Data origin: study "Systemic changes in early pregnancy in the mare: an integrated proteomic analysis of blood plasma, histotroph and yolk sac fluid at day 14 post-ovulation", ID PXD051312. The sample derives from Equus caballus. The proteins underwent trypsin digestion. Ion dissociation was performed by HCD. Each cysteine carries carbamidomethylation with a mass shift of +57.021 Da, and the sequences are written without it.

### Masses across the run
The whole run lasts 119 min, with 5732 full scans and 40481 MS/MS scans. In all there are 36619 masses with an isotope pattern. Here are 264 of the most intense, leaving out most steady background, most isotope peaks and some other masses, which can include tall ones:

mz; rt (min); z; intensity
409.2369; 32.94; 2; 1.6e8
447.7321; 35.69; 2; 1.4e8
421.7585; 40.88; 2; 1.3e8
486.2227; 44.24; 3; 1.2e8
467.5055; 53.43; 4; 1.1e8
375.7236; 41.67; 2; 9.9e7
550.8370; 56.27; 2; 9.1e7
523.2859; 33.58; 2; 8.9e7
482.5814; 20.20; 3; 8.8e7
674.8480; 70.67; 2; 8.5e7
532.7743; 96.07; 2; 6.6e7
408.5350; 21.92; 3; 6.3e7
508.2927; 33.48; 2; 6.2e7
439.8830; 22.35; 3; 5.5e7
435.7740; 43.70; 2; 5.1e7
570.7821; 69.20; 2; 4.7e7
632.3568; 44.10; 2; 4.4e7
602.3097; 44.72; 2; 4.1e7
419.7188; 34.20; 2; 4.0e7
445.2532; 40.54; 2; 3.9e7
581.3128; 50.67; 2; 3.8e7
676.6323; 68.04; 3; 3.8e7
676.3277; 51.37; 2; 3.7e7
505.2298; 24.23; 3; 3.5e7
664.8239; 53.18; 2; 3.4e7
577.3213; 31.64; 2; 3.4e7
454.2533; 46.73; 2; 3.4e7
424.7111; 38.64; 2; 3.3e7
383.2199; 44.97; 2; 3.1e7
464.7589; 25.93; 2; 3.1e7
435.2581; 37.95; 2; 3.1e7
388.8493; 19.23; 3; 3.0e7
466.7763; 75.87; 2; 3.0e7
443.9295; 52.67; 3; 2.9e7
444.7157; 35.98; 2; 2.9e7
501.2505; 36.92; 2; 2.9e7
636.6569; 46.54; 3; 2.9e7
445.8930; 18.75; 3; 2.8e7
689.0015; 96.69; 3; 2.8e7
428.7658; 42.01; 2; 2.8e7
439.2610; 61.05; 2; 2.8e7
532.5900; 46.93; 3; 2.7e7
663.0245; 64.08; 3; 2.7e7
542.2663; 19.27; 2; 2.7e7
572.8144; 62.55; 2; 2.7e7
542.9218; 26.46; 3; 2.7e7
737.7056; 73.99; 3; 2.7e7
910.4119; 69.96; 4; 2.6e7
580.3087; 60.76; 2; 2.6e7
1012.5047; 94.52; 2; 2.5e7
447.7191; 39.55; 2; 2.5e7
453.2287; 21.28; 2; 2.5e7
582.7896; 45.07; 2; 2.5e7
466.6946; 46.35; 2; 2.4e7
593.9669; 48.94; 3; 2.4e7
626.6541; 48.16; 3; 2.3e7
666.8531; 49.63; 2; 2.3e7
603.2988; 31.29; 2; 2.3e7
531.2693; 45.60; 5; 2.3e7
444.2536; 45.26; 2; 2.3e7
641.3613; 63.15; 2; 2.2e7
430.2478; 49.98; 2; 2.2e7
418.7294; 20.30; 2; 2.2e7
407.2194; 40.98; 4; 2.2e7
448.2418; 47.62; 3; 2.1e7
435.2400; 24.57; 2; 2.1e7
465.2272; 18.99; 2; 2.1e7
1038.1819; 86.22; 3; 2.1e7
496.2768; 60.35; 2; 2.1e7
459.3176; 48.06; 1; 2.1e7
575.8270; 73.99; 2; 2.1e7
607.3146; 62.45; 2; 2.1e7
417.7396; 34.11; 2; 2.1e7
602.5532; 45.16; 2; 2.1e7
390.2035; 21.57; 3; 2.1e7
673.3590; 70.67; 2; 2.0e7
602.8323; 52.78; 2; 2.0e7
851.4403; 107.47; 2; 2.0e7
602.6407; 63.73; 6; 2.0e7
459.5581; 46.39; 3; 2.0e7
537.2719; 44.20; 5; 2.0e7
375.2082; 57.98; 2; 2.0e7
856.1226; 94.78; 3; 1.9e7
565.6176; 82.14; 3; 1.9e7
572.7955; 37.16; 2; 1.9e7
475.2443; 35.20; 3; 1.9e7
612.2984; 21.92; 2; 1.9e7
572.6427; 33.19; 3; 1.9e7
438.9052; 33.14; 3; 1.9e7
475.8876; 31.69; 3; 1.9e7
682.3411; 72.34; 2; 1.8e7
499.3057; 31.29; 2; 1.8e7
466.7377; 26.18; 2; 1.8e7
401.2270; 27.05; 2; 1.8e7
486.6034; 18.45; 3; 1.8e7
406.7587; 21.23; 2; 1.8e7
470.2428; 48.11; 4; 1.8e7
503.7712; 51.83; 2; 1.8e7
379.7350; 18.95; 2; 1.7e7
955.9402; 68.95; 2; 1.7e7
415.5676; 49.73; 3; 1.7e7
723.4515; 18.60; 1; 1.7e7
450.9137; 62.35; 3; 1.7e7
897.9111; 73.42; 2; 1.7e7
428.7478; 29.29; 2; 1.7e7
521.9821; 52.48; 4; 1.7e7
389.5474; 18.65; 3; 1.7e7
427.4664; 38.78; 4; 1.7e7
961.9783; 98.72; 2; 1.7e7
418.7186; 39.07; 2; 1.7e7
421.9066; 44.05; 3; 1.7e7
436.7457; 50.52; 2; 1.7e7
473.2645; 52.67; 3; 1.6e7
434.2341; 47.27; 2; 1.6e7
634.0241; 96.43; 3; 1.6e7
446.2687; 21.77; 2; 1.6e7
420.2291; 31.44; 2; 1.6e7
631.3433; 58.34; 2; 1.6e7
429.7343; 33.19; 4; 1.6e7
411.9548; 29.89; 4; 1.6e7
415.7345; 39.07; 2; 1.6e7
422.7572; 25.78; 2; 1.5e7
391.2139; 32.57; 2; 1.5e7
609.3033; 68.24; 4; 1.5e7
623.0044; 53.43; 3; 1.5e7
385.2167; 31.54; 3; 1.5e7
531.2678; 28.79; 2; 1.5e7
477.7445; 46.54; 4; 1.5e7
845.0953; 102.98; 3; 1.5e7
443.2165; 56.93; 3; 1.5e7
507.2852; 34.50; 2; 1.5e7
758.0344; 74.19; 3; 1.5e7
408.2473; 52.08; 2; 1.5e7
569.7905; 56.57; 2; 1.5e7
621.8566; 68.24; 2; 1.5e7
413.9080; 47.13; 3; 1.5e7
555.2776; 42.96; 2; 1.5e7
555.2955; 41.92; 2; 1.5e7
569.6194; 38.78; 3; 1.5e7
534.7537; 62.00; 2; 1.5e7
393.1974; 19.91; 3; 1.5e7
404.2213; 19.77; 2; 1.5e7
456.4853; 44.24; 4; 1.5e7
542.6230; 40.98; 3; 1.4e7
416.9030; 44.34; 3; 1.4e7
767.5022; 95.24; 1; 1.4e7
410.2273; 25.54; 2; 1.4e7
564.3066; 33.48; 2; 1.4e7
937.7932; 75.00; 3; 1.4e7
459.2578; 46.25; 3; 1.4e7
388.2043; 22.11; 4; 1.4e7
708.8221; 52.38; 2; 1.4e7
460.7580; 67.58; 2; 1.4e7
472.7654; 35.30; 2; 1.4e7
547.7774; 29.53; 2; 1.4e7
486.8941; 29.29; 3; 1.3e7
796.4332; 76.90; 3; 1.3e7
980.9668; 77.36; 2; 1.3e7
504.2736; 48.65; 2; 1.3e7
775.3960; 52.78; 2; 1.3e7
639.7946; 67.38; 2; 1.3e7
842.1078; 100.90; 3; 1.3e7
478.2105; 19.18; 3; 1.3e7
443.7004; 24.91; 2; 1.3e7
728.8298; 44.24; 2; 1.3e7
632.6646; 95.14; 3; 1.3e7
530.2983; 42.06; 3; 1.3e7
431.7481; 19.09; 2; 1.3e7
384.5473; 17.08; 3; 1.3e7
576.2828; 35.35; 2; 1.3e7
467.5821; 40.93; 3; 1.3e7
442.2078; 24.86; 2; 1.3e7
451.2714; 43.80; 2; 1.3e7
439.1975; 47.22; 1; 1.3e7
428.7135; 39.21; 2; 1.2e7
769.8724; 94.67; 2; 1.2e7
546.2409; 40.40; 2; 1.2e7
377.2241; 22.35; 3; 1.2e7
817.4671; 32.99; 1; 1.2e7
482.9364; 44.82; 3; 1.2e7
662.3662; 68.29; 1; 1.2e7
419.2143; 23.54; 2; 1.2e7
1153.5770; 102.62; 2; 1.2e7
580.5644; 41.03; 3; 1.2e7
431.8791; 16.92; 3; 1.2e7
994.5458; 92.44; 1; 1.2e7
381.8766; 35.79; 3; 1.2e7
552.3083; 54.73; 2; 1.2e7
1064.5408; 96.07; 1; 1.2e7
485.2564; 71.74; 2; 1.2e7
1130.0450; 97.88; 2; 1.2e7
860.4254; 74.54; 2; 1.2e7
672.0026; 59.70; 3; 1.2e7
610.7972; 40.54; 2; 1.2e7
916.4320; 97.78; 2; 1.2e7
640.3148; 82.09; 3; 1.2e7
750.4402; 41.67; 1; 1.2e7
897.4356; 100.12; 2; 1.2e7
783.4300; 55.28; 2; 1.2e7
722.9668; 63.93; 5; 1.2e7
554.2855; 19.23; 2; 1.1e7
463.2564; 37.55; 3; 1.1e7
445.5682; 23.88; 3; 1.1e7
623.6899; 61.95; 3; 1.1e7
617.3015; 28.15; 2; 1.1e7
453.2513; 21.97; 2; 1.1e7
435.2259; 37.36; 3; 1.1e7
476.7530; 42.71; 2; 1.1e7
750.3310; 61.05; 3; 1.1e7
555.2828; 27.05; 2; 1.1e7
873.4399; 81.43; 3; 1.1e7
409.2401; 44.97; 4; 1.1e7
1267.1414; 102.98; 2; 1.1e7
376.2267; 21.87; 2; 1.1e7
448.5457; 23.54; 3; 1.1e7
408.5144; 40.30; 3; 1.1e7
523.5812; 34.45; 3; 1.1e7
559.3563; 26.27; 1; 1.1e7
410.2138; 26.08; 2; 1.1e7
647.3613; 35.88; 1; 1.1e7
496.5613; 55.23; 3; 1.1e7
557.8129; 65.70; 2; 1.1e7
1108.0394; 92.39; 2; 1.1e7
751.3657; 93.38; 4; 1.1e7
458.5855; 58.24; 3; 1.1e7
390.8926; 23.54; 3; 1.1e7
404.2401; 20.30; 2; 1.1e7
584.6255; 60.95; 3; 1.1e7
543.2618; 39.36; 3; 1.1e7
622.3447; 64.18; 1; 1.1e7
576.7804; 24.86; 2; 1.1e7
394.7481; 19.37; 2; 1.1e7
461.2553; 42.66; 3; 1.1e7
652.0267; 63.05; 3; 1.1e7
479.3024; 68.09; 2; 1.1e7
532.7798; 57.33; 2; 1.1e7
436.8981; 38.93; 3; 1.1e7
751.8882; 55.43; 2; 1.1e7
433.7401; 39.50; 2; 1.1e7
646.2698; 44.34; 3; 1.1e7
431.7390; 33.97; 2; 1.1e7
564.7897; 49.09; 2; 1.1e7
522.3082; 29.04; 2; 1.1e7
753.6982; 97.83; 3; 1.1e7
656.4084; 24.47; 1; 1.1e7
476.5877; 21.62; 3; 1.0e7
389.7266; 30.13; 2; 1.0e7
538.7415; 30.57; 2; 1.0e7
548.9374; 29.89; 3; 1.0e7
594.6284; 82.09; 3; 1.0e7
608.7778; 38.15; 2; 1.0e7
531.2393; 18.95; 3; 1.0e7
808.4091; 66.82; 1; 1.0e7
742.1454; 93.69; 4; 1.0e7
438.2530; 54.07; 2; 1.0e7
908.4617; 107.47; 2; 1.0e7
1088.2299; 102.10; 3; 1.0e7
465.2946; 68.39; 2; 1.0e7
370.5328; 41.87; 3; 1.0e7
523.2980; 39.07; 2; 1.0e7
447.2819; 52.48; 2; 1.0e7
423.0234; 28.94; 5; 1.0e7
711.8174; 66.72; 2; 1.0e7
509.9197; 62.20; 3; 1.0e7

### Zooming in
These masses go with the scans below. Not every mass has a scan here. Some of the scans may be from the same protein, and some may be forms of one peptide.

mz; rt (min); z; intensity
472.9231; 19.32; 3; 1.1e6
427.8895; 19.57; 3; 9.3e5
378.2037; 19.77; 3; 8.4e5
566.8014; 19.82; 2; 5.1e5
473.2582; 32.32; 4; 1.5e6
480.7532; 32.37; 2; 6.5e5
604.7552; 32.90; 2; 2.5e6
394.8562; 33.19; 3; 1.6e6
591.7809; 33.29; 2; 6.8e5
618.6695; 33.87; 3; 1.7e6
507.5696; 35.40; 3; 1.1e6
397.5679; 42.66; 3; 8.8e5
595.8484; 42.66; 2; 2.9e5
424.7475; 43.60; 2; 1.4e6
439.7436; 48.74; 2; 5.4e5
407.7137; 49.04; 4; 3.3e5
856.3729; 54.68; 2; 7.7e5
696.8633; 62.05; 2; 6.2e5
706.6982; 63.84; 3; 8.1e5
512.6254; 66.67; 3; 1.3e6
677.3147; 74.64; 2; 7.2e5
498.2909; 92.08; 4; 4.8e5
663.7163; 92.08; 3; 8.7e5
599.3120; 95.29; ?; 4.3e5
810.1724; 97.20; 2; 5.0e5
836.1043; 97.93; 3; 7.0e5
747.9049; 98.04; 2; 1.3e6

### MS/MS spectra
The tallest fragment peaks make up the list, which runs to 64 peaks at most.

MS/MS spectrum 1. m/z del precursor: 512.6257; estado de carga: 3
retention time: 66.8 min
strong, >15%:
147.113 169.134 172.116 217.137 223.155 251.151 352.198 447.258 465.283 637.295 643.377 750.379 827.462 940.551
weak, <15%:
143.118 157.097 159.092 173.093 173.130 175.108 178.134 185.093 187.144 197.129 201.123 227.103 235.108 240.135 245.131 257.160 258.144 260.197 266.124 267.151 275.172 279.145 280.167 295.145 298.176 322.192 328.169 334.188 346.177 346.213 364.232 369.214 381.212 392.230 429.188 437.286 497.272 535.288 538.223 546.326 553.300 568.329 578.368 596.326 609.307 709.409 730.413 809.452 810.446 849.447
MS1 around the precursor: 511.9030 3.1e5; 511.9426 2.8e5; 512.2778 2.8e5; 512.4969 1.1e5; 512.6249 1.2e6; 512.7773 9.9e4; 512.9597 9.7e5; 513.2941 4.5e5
Ion assignments:
y1	147.113
y2	275.172
y3	346.213
y4	447.258
y5	546.326
y6	643.377
y6^2	322.192
y7	730.413
y8	827.462
y9	940.551
b2	245.131
b3	346.177
b5	596.326
b6	709.409
y2-H2O	257.160
y2-NH3	258.144
y8-H2O	809.452
y8-NH3	810.446
b3-H2O	328.169
a2	217.137
a5	568.329
int. PS-CO	157.097
int. PV-CO	169.134
int. TA	173.093
int. VT-CO	173.130
int. PS	185.093
int. PV	197.129
int. VT	201.123
int. IH-CO	223.155
int. IH	251.151
int. LPS-H2O	280.167
int. LPS	298.176
int. TIH-H2O	334.188
int. TIH	352.198
int. IHL	364.232
int. PVTA	369.214
int. PSPV	381.212
int. ITIH	465.283
int. PVTAQ	497.272
int. PSPVTA	553.300
Possible identities:
1) MITIHLPSPVTAQK	99%
From: Elongation factor 2 (EEF2, F6UUS3)

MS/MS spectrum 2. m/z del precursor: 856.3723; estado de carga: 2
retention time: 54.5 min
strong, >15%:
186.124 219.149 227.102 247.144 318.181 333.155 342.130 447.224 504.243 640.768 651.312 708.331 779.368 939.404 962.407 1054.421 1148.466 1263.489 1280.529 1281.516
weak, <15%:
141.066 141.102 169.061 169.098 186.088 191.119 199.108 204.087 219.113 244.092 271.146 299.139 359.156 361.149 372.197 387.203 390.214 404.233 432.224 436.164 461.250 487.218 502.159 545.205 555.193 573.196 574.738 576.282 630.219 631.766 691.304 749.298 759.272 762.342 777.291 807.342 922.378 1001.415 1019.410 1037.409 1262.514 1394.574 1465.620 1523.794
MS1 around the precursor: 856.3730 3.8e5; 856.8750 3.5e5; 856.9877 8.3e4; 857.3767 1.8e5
Ion assignments:
y4	447.224
y5	504.243
y6	651.312
y7	708.331
y8	779.368
y9	939.404
y10	1054.421
y12	1280.529
y12^2	640.768
y13	1394.574
y14	1465.620
b2	247.144
b3	318.181
b4	432.224
y2-H2O	244.092
y5-NH3	487.218
y7-NH3	691.304
y8-NH3	762.342
y9-NH3	922.378
y10-NH3	1037.409
y12-H2O	1262.514
y12-NH3	1263.489
y12-H2O^2	631.766
a2	219.149
a4	404.233
int. AN	186.088
int. GK	186.124
int. FA-CO	191.119
int. PE-CO	199.108
int. FA	219.113
int. PE	227.102
int. FAN	333.155
int. PED	342.130
int. GFGK	390.214
int. CAGF	436.164
int. PEDC	502.159
int. PEDCA	573.196
int. PEDCAG	630.219
Possible identities:
1) VFANPEDCAGFGKGEN	99%
From: Microsomal glutathione S-transferase 1 (MGST1, F6U8C2)

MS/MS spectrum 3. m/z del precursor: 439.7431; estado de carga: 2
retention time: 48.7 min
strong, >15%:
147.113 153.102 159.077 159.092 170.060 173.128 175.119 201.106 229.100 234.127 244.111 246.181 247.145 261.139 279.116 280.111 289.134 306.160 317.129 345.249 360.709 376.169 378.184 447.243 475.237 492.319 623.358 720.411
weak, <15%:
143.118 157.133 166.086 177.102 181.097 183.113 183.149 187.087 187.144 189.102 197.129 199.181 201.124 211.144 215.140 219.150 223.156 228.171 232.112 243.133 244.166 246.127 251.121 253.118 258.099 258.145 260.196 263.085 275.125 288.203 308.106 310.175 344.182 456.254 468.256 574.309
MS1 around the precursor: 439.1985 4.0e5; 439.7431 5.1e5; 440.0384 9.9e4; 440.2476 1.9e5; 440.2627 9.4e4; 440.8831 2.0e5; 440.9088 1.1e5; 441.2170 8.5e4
Ion assignments:
y1	147.113
y2	246.181
y3	345.249
y4	492.319
y5	623.358
y6	720.411
y6^2	360.709
b2	159.077
y2-H2O	228.171
int. PMF	376.169
int. MFV	378.184
int. PMFV	475.237
int. PMFVV	574.309
Possible identities:
1) GTPMFVVK	99%
From: Elongation factor 2 (EEF2, F6UUS3)

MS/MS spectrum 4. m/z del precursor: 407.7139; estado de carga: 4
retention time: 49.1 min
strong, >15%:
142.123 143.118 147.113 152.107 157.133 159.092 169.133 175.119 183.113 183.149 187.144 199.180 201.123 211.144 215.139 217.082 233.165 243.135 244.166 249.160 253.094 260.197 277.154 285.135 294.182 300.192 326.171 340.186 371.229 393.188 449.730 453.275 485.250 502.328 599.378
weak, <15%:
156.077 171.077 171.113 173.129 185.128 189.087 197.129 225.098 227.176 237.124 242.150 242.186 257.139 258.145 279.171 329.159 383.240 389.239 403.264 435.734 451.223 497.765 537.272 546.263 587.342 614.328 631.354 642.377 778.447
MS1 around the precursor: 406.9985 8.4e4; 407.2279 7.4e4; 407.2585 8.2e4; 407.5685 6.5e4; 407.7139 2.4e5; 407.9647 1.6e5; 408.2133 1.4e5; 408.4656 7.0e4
Ion assignments:
y1	147.113
y2	294.182
y4	546.263
b2	225.098
b5^2	329.159
b6^2	393.188
b7^2	449.730
b8^2	485.250
y2-NH3	277.154
Possible identities:
1) HSEFRQLALDHFK	90%
From: Atlastin GTPase 3 (ATL3, A0A9L0RQH1)

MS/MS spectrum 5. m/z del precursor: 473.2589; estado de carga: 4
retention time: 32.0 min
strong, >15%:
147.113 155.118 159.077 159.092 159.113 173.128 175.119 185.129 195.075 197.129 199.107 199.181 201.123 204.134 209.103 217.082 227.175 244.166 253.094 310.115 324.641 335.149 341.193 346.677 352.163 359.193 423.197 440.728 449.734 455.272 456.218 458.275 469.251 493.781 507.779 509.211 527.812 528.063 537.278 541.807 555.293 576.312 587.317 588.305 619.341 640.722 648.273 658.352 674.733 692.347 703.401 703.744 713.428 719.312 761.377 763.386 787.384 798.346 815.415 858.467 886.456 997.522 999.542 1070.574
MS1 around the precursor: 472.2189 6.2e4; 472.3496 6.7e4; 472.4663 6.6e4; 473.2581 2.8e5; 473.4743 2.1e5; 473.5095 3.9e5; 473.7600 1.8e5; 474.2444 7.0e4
Ion assignments:
y1	147.113
y2	204.134
y3	341.193
y4	456.218
y5	555.293
y6	692.347
y6^2	346.677
y7	763.386
b9^2	507.779
y5-H2O	537.278
y11-H2O^2	588.305
b8-NH3^2	449.734
b9-NH3	997.522
int. DHG	310.115
int. HVD	352.163
int. AHVD	423.197
int. ANIR	455.272
Possible identities:
1) KANIRNMSVIAHVDHGK	99%
From: Elongation factor 2 (EEF2, F6UUS3)

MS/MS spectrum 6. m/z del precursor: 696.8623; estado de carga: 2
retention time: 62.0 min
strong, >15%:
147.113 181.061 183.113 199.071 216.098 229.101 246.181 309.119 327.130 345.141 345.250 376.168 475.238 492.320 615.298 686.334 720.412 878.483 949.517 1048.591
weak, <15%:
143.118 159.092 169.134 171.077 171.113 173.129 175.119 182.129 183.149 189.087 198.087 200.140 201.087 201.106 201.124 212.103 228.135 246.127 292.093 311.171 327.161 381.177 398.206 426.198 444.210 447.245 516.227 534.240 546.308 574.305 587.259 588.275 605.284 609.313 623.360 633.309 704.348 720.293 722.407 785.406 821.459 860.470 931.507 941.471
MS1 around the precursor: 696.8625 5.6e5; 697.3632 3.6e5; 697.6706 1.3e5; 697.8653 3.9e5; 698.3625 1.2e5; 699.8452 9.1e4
Compared with scan 3, the neutral mass is about 514.24 Da heavier. Recurring here: scan 3's y1, y2, y3, y4, y5 and y6.
Ion assignments:
y1	147.113
y2	246.181
y3	345.250
y4	492.320
y5	623.360
y6	720.412
y7	821.459
y8	878.483
y9	949.517
y10	1048.591
b3	345.141
b4	444.210
y8-H2O	860.470
y9-H2O	931.507
b2-H2O	199.071
b3-H2O	327.130
b4-H2O	426.198
a2	189.087
int. VA-CO	143.118
int. VA	171.113
int. SQ-H2O	198.087
int. QV-CO	200.140
int. PM-CO	201.106
int. SQ	216.098
int. QV	228.135
int. PM	229.101
int. PMF	376.168
int. PMFV	475.238
int. PMFVV	574.305
Possible identities:
1) ESQVAGTPMFVVK	99%
From: Elongation factor 2 (EEF2, F6UUS3)

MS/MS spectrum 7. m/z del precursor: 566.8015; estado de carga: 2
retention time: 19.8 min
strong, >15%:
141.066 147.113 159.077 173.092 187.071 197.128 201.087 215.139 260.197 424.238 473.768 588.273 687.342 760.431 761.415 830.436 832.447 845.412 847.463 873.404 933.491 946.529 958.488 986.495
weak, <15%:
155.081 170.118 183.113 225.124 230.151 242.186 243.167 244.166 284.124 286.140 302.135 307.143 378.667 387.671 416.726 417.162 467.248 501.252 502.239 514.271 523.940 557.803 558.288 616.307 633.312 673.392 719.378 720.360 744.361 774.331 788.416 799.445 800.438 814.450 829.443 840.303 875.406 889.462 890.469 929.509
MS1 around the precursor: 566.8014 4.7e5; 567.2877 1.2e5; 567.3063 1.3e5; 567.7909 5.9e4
Ion assignments:
y1	147.113
y2	260.197
y5	673.392
y6	760.431
y7	847.463
y7^2	424.238
y8	946.529
y8^2	473.768
b2	187.071
b3	286.140
b6	616.307
b7	744.361
b8	873.404
b9	986.495
y2-H2O	242.186
y2-NH3	243.167
y7-H2O	829.443
y7-NH3	830.436
y8-NH3	929.509
a2	159.077
a8	845.412
precursor-H2O^2	557.803
precursor-NH3^2	558.288
Possible identities:
1) GEVSSRQELK	99%
From: Elongation factor 2 (EEF2, F6UUS3)

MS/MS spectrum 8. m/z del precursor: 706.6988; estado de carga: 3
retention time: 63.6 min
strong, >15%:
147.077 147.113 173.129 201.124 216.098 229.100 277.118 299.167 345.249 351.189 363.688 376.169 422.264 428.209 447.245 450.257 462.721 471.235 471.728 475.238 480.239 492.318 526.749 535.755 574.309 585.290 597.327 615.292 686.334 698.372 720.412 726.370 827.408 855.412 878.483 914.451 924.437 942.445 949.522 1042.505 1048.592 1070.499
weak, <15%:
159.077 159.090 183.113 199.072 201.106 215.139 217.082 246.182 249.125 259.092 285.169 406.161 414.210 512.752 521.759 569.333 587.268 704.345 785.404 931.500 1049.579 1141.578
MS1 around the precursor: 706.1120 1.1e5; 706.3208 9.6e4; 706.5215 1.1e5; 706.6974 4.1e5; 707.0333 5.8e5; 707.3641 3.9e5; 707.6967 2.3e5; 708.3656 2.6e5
Against scan 6, this peptide measures about 725.36 Da heavier. Shared peaks include that scan's y1, y2, y3, y4, y6, y8, y9 and y10. Moved by the same mass: scan 6's b3 to 1070.499 (b9 here).
Ion assignments:
y1	147.113
y2	246.182
y3	345.249
y3^2	173.129
y4	492.318
y6	720.412
y8	878.483
y9	949.522
y10	1048.592
b3	351.189
b4	450.257
b5	597.327
b5^2	299.167
b6	726.370
b6^2	363.688
b7	855.412
b7^2	428.209
b8	942.445
b8^2	471.728
b9	1070.499
b9^2	535.755
b10^2	585.290
y9-H2O	931.500
b8-H2O	924.437
b8-H2O^2	462.721
b9-H2O^2	526.749
a4	422.264
a5	569.333
a6	698.372
a8	914.451
a9	1042.505
int. GT	159.077
int. ES-H2O	199.072
int. PM-CO	201.106
int. SQ	216.098
int. ES	217.082
int. PM	229.100
int. FE-CO	249.125
int. EE	259.092
int. FE	277.118
int. PMF	376.169
int. FEE	406.161
int. PMFV	475.238
int. PMFVV	574.309
Possible identities:
1) RGHVFEESQVAGTPMFVVK	99%
From: Elongation factor 2 (EEF2, F6UUS3)

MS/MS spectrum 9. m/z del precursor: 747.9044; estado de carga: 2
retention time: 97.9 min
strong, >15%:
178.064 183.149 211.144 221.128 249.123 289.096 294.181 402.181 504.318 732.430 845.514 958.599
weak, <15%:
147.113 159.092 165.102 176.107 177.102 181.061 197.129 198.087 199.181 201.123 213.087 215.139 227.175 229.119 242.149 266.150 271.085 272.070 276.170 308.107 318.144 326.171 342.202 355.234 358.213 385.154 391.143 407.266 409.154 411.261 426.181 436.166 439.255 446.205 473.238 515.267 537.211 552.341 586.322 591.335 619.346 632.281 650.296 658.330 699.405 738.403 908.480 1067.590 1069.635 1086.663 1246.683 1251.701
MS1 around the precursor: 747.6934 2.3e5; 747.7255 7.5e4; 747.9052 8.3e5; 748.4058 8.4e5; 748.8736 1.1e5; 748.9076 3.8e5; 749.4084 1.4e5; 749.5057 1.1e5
Ion assignments:
y1	147.113
y2	294.181
y3	407.266
y4	504.318
y5	619.346
y6	732.430
y7	845.514
y8	958.599
y9	1086.663
y10	1246.683
b2	249.123
b3	409.154
b4	537.211
b5	650.296
y2-H2O	276.170
y9-NH3	1069.635
b3-H2O	391.143
b5-H2O	632.281
a2	221.128
int. PI-CO	183.149
int. LI-CO	199.181
int. LD-CO	201.123
int. PI	211.144
int. DP	213.087
int. LI	227.175
int. LD	229.119
int. QL	242.149
int. CQ	289.096
int. FC	308.107
int. LDP	326.171
int. ILD	342.202
int. QLI	355.234
int. PIF	358.213
int. CQL	402.181
int. FCQ	436.166
int. ILDP	439.255
int. DPIF	473.238
int. CQLI	515.267
Possible identities:
1) TFCQLILDPIFK	99%
From: Elongation factor 2 (EEF2, F6UUS3)

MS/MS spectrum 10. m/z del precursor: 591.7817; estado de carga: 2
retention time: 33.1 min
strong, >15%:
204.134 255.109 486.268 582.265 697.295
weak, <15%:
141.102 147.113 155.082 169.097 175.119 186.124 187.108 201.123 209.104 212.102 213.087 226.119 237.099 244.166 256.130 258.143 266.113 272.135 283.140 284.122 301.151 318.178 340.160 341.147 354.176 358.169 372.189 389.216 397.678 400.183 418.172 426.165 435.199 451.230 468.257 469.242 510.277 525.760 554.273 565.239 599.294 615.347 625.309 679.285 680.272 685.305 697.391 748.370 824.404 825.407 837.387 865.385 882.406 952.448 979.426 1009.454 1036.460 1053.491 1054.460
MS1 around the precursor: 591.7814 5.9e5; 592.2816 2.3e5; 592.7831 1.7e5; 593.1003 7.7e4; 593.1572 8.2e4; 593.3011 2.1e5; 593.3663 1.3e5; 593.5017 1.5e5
Ion assignments:
y1	147.113
y2	204.134
y3	318.178
y4	389.216
y5	486.268
y6^2	301.151
y7	748.370
b2	272.135
b3	435.199
b4	582.265
b5	697.295
b6^2	397.678
b7	865.385
b8	979.426
y2-H2O	186.124
y2-NH3	187.108
y4-NH3	372.189
y5-NH3	469.242
y9-NH3^2	525.760
b2-NH3	255.109
b3-NH3	418.172
b4-NH3	565.239
b5-H2O	679.285
b5-NH3	680.272
a4	554.273
a7	837.387
int. PA-CO	141.102
int. PA	169.097
int. DP	213.087
int. PAN	283.140
int. PANG	340.160
int. YFD	426.165
Possible identities:
1) DRYFDPANGK	99%
From: Elongation factor 2 (EEF2, F6UUS3)

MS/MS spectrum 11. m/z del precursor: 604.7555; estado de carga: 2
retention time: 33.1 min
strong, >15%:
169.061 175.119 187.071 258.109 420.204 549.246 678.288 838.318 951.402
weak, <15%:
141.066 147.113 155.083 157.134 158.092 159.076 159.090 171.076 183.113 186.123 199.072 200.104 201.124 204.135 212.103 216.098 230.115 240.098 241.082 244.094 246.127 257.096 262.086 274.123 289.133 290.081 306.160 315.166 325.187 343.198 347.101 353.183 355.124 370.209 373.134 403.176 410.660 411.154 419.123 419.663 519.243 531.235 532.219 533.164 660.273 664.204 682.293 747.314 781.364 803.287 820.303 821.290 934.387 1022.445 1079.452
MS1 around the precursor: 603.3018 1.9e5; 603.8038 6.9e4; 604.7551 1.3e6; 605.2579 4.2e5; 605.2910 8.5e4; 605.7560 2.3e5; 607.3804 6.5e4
Ion assignments:
y1	175.119
y2	306.160
y3	420.204
y4	549.246
y5	678.288
y6	838.318
y6^2	419.663
y7	951.402
y8	1022.445
y9	1079.452
b2	187.071
b3	258.109
y1-NH3	158.092
y2-NH3	289.133
y3-NH3	403.176
y4-H2O	531.235
y4-NH3	532.219
y6-H2O	820.303
y6-NH3	821.290
y6-H2O^2	410.660
b2-H2O	169.061
b3-H2O	240.098
b4-H2O	353.183
a2	159.076
a3	230.115
int. EN-CO	216.098
int. EN	244.094
int. LC-CO	246.127
int. CE-CO	262.086
int. LC	274.123
int. CE	290.081
int. EEN-H2O	355.124
int. EEN	373.134
int. CEE	419.123
int. CEEN	533.164
Possible identities:
1) EGALCEENMR	99%
From: Elongation factor 2 (EEF2, F6UUS3)

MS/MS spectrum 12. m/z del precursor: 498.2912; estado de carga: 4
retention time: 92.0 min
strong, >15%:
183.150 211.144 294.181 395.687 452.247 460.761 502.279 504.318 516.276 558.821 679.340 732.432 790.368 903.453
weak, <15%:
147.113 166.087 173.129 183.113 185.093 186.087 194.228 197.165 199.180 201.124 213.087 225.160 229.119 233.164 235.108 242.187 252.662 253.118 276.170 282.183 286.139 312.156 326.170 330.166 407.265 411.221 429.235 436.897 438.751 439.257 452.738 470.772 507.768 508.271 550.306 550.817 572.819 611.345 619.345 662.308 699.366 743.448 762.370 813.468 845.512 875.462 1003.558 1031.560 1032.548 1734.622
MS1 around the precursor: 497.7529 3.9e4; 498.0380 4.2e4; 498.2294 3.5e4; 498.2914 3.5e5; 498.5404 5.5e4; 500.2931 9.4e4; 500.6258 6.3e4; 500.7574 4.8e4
Ion assignments:
y1	147.113
y2	294.181
y3	407.265
y4	504.318
y4^2	252.662
y5	619.345
y6	732.432
y7	845.512
b2	242.187
b7^2	452.247
b8^2	516.276
b9^2	572.819
y2-H2O	276.170
b2-NH3	225.160
b8-NH3^2	507.768
int. LP-CO	183.150
int. DP-CO	185.093
int. LD-CO	201.124
int. LP	211.144
int. DP	213.087
int. LD	229.119
int. LDP	326.170
int. ILDP	439.257
int. PRTF	502.279
int. PRTFC	662.308
int. PRTFCQ	790.368
b8-NH3^2 iso1	508.271
Possible identities:
1) KLPRTFCQLILDPIFK at M+1	99%
From: Elongation factor 2 (EEF2, F6UUS3)

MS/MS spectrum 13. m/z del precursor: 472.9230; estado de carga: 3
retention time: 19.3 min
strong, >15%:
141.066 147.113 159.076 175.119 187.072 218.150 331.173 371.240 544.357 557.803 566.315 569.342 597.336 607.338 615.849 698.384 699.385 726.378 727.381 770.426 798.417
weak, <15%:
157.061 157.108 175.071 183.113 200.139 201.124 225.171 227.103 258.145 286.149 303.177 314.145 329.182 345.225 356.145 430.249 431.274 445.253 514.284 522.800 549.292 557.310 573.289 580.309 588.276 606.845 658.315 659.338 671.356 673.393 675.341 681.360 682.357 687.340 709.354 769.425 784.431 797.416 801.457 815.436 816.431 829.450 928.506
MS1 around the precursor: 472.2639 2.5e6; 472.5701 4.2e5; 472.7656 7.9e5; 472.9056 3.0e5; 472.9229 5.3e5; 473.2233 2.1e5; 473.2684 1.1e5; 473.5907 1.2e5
Compared with scan 7, this peptide measures about 284.16 Da heavier. Shared peaks include that scan's b2. Shifted by that mass, divided by the ion's charge: that scan's y1 to 431.274 (y3 here), y2 to 544.357 (y4 here), y7^2 to 566.315 (y9^2 here), y8^2 to 615.849 (y10^2 here).
Ion assignments:
y1	175.119
y2	303.177
y3	431.274
y4	544.357
y5	673.393
y6	801.457
y8^2	522.800
y9^2	566.315
y10^2	615.849
b2	187.072
y1-H2O	157.108
y2-NH3	286.149
y6-NH3	784.431
y8-NH3^2	514.284
y9-H2O^2	557.310
y10-H2O^2	606.845
y10-NH3^2	607.338
a2	159.076
a3	258.145
int. SS-H2O	157.061
int. SS	175.071
int. SSR	331.173
Possible identities:
1) GEVSSRQELKQR	99%
From: Elongation factor 2 (EEF2, F6UUS3)

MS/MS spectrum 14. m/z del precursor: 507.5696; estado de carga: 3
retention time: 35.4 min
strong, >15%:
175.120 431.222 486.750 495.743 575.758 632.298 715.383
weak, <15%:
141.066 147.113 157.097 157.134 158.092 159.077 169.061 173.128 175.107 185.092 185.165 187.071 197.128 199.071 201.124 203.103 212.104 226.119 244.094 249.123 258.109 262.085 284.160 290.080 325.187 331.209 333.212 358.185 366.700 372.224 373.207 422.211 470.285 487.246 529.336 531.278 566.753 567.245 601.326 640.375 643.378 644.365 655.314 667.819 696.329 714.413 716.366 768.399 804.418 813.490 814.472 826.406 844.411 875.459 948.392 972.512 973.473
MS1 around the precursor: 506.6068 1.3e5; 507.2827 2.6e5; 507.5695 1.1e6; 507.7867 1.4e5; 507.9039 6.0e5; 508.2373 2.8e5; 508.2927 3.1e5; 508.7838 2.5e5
Compared with scan 11, this peptide measures about 312.19 Da heavier. The peaks in common include scan 11's b2, b3 and y1. Shifted by that mass, divided by the ion's charge: scan 11's y6^2 to 575.758 (y9^2 here).
Ion assignments:
y1	175.120
y3	331.209
y6^2	366.700
y7^2	431.222
y8^2	495.743
y9^2	575.758
y10^2	632.298
y11^2	667.819
y12^2	696.329
b2	187.071
b3	258.109
y1-NH3	158.092
y4-NH3	470.285
y5-NH3	601.326
y6-NH3^2	358.185
y7-NH3	844.411
y9-H2O^2	566.753
y9-NH3^2	567.245
b2-H2O	169.061
a2	159.077
int. GV	157.097
int. EN	244.094
int. CE-CO	262.085
int. CE	290.080
Possible identities:
1) EGALCEENMRGVR	99%
From: Elongation factor 2 (EEF2, F6UUS3)

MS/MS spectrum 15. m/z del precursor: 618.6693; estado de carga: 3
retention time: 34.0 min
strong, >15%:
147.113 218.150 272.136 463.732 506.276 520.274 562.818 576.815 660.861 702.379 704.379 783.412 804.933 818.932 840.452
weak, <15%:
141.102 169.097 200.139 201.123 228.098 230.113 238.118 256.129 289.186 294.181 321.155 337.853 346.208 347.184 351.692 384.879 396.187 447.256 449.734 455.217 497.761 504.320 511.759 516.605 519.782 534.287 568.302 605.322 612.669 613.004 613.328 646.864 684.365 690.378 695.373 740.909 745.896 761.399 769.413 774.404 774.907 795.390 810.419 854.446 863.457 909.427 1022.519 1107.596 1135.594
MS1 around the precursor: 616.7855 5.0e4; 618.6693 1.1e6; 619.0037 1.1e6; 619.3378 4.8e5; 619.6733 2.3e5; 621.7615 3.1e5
Ion assignments:
y5^2	294.181
y6	702.379
y6^2	351.692
b4	455.217
b5	568.302
precursor-NH3^3	612.669
precursor-NH3^3 iso1	613.004
Possible identities:
1) DPLELEDIIIDLGEIR at M+1	35%
2) ALLDLCAAPGGWLQVAAK	5%
The evidence is split between these peptides.
From: Otoancorin (OTOA, A0A3Q2HTJ4), if the peptide is right

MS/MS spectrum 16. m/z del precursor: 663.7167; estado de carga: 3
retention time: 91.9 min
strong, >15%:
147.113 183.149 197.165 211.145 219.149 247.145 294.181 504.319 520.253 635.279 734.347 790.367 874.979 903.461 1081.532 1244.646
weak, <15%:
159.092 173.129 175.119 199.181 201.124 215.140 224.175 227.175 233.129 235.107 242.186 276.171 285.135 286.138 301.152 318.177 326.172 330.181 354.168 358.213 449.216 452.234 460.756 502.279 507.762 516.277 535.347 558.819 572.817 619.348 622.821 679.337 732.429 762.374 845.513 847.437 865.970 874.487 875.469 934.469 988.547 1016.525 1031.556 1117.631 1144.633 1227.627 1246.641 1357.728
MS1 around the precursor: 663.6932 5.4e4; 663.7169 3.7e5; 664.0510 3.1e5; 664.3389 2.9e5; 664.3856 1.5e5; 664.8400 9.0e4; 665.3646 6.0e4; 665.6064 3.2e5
Against scan 9, the neutral mass is about 494.33 Da heavier. Shared peaks include that scan's y1, y2, y4, y5, y6 and y7. Moved by the same mass: that scan's b4 to 1031.556 (b8 here), b5 to 1144.633 (b9 here).
Ion assignments:
y1	147.113
y2	294.181
y4	504.319
y5	619.348
y6	732.429
y7	845.513
y14^2	874.487
b2	242.186
b8	1031.556
b8^2	516.277
b9	1144.633
b9^2	572.817
y2-H2O	276.171
y14-NH3^2	865.970
b2-H2O	224.175
b8-NH3^2	507.762
int. LDP	326.172
int. PIF	358.213
int. PRTF	502.279
int. PRTFCQ	790.367
Possible identities:
1) KLPRTFCQLILDPIFK	99%
From: Elongation factor 2 (EEF2, F6UUS3)

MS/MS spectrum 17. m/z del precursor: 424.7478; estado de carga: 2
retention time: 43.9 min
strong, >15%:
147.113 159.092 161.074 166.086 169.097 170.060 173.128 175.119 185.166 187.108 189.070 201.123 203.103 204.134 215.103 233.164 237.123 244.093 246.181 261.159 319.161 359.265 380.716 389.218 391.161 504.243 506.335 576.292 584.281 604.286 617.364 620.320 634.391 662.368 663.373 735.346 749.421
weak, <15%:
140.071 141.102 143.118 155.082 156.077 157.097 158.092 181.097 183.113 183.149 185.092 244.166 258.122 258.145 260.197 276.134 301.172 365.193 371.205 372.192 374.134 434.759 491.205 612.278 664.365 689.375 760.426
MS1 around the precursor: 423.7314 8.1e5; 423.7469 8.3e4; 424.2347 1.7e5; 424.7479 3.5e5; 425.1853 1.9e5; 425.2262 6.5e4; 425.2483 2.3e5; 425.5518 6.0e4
Ion assignments:
y1	147.113
y2	246.181
y3	359.265
y4	506.335
y5	634.391
y6	749.421
b2	215.103
y5-NH3	617.364
a2	187.108
int. QFL	389.218
int. DQF	391.161
int. DQFL	504.243
Possible identities:
1) VDQFLVK	99%
From: Elongation factor 2 (EEF2, F6UUS3)

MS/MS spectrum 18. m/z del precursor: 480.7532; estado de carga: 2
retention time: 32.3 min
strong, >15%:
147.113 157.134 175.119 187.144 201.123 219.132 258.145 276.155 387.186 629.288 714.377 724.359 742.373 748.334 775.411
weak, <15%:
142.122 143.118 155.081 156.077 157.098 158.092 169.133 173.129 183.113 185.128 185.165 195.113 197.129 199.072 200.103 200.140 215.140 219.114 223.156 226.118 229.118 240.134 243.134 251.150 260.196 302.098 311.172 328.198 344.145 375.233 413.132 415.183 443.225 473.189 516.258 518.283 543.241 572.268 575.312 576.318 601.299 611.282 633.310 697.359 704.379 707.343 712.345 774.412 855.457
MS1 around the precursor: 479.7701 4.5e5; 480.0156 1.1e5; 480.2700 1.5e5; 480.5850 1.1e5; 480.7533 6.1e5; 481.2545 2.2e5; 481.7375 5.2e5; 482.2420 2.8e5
Ion assignments:
y2	219.132
y5	518.283
y6	633.310
b2	200.140
b3	328.198
b4	443.225
b5	572.268
b6	629.288
b7	742.373
b8	855.457
y2-H2O	201.123
b2-NH3	183.113
b3-NH3	311.172
b6-H2O	611.282
b7-H2O	724.359
a7	714.377
int. DEG	302.098
int. DEGL	415.183
Possible identities:
1) KAQDEGLLS	99%
From: Trifunctional enzyme subunit beta, mitochondrial (HADHB, A0A9L0RW11)

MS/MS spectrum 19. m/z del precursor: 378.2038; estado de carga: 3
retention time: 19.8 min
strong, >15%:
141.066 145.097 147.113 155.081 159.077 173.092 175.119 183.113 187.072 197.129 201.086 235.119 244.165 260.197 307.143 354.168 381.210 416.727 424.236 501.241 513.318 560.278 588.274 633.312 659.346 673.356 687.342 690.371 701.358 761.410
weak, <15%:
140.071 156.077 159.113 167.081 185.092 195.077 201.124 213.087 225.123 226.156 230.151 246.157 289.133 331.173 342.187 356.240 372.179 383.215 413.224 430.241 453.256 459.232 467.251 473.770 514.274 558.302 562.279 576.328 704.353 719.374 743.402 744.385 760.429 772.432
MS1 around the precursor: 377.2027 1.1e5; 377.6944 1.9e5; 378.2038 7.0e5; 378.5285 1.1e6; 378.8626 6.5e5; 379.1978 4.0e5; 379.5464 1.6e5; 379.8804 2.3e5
The same neutral mass as scan 7, in a different charge state and at about the same time. Shared peaks include scan 7's b2, y1, y2, y6, y7^2 and y8^2.
Ion assignments:
y1	147.113
y2	260.197
y6	760.429
y7^2	424.236
y8^2	473.770
b2	187.072
y6-NH3	743.402
a2	159.077
Possible identities:
1) GEVSSRQELK	98%
From: Elongation factor 2 (EEF2, F6UUS3)

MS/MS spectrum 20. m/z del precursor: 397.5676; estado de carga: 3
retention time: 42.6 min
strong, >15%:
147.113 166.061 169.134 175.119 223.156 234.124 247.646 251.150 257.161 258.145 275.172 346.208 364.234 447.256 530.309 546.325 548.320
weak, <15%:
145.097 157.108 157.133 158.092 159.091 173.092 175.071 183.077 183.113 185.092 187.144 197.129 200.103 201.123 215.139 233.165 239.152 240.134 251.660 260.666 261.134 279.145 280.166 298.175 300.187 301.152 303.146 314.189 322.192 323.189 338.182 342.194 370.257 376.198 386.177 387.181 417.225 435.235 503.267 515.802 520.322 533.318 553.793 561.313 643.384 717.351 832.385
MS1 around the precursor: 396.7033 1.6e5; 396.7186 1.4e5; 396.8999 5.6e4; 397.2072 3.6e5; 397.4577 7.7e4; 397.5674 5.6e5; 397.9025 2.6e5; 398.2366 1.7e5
Compared with scan 1, the neutral mass is about 345.17 Da lighter. Shared peaks include that scan's y1, y2, y3, y4, y5, y6 and y6^2. Moved by the same mass: that scan's b5 to 251.150 (b2 here), b6 to 364.234 (b3 here).
Ion assignments:
y1	147.113
y2	275.172
y3	346.208
y4	447.256
y5	546.325
y6	643.384
y6^2	322.192
y9^3	314.189
b2	251.150
b3	364.234
b5	548.320
b6^2	323.189
y2-H2O	257.161
y2-NH3	258.145
b5-H2O	530.309
a2	223.156
a5	520.322
int. TA-CO	145.097
int. PV-CO	169.134
int. TA	173.092
int. VT-H2O	183.113
int. PS	185.092
int. PV	197.129
int. AQ	200.103
int. VT	201.123
int. LPS-H2O	280.166
int. LPS	298.175
int. TAQ	301.152
int. HLPS	435.235
Possible identities:
1) IHLPSPVTAQK	99%
From: Elongation factor 2 (EEF2, F6UUS3)

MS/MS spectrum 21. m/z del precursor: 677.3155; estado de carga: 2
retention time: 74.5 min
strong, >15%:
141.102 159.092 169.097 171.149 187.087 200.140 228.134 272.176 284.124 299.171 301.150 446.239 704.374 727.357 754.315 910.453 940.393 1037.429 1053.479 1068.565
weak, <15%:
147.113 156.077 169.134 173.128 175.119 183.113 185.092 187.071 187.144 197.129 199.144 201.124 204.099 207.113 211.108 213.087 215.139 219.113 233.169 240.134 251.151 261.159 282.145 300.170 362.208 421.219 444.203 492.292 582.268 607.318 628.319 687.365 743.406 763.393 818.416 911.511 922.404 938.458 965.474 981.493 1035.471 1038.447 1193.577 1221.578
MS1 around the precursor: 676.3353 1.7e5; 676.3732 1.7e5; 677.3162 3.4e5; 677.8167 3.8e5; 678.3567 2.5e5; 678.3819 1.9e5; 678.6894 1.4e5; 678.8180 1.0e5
Ion assignments:
y2	204.099
y3	301.150
b2	300.170
b5	628.319
b7	938.458
b8	1053.479
b10	1221.578
y2-NH3	187.071
y3-NH3	284.124
y9-NH3	1037.429
b8-H2O	1035.471
a2	272.176
a7	910.453
a10	1193.577
int. DRYF	582.268
imm(W)	159.092
Possible identities:
1) LWGDRYFDPAN	99%
From: Elongation factor 2 (EEF2, F6UUS3)

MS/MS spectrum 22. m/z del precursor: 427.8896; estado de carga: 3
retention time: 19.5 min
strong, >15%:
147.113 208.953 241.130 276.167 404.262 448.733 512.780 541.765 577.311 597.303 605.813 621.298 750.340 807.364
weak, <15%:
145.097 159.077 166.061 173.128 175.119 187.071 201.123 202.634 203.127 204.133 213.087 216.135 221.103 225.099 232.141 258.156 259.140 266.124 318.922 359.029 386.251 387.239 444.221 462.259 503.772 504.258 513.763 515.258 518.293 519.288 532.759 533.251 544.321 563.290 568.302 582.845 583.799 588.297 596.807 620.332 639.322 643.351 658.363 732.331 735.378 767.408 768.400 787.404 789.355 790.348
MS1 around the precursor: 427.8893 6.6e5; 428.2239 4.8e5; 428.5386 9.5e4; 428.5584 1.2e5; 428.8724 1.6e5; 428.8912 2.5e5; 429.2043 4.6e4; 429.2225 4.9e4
Ion assignments:
y1	147.113
y3	404.262
y3^2	202.634
y4	519.288
y5	620.332
y6	767.408
y7^2	462.259
y8^2	512.780
y9^2	577.311
y10^2	605.813
b5	515.258
y3-H2O	386.251
y3-NH3	387.239
y8-H2O^2	503.772
y9-H2O^2	568.302
y10-H2O^2	596.807
y10-NH3^2	597.303
int. GETR	444.221
Possible identities:
1) AGETRFTDTRK	99%
From: Elongation factor 2 (EEF2, F6UUS3)

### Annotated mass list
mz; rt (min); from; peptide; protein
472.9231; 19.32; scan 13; GEVSSRQELKQR; EEF2
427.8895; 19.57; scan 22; AGETRFTDTRK; EEF2
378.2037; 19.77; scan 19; GEVSSRQELK; EEF2
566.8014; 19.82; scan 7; GEVSSRQELK; EEF2
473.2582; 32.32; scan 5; KANIRNMSVIAHVDHGK; EEF2
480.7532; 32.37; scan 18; KAQDEGLLS; HADHB
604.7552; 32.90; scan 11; EGALCEENMR; EEF2
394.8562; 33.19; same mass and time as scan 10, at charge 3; DRYFDPANGK; EEF2
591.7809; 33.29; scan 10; DRYFDPANGK; EEF2
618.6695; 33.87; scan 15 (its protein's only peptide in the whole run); DPLELEDIIIDLGEIR at M+1 (only a guess); OTOA, if the peptide is right (rests on one peptide)
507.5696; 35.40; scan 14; EGALCEENMRGVR; EEF2
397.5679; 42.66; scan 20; IHLPSPVTAQK; EEF2
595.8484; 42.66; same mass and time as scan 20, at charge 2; IHLPSPVTAQK; EEF2
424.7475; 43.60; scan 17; VDQFLVK; EEF2
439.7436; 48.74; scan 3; GTPMFVVK; EEF2
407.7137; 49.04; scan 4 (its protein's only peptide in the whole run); HSEFRQLALDHFK; ATL3 (rests on one peptide)
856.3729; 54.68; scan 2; VFANPEDCAGFGKGEN; MGST1
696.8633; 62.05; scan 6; ESQVAGTPMFVVK; EEF2
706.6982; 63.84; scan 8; RGHVFEESQVAGTPMFVVK; EEF2
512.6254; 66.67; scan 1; MITIHLPSPVTAQK; EEF2
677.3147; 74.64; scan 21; LWGDRYFDPAN; EEF2
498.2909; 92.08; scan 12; KLPRTFCQLILDPIFK at M+1; EEF2
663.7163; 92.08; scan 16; KLPRTFCQLILDPIFK; EEF2
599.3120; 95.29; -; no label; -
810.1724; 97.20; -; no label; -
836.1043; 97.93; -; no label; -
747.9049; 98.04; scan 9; TFCQLILDPIFK; EEF2

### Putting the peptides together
- Scans 1, 3, 5, 6, 7, 8, 9, 10, 11, 12, 13, 14, 16, 17, 19, 20, 21 and 22: 16 peptides of Elongation factor 2 (EEF2, F6UUS3). These scans cover residues 16-32, 51-61, 260-272, 284-299, 353-366, 475-481, 620-631, 689-701 and 767-785 of its 886 residues.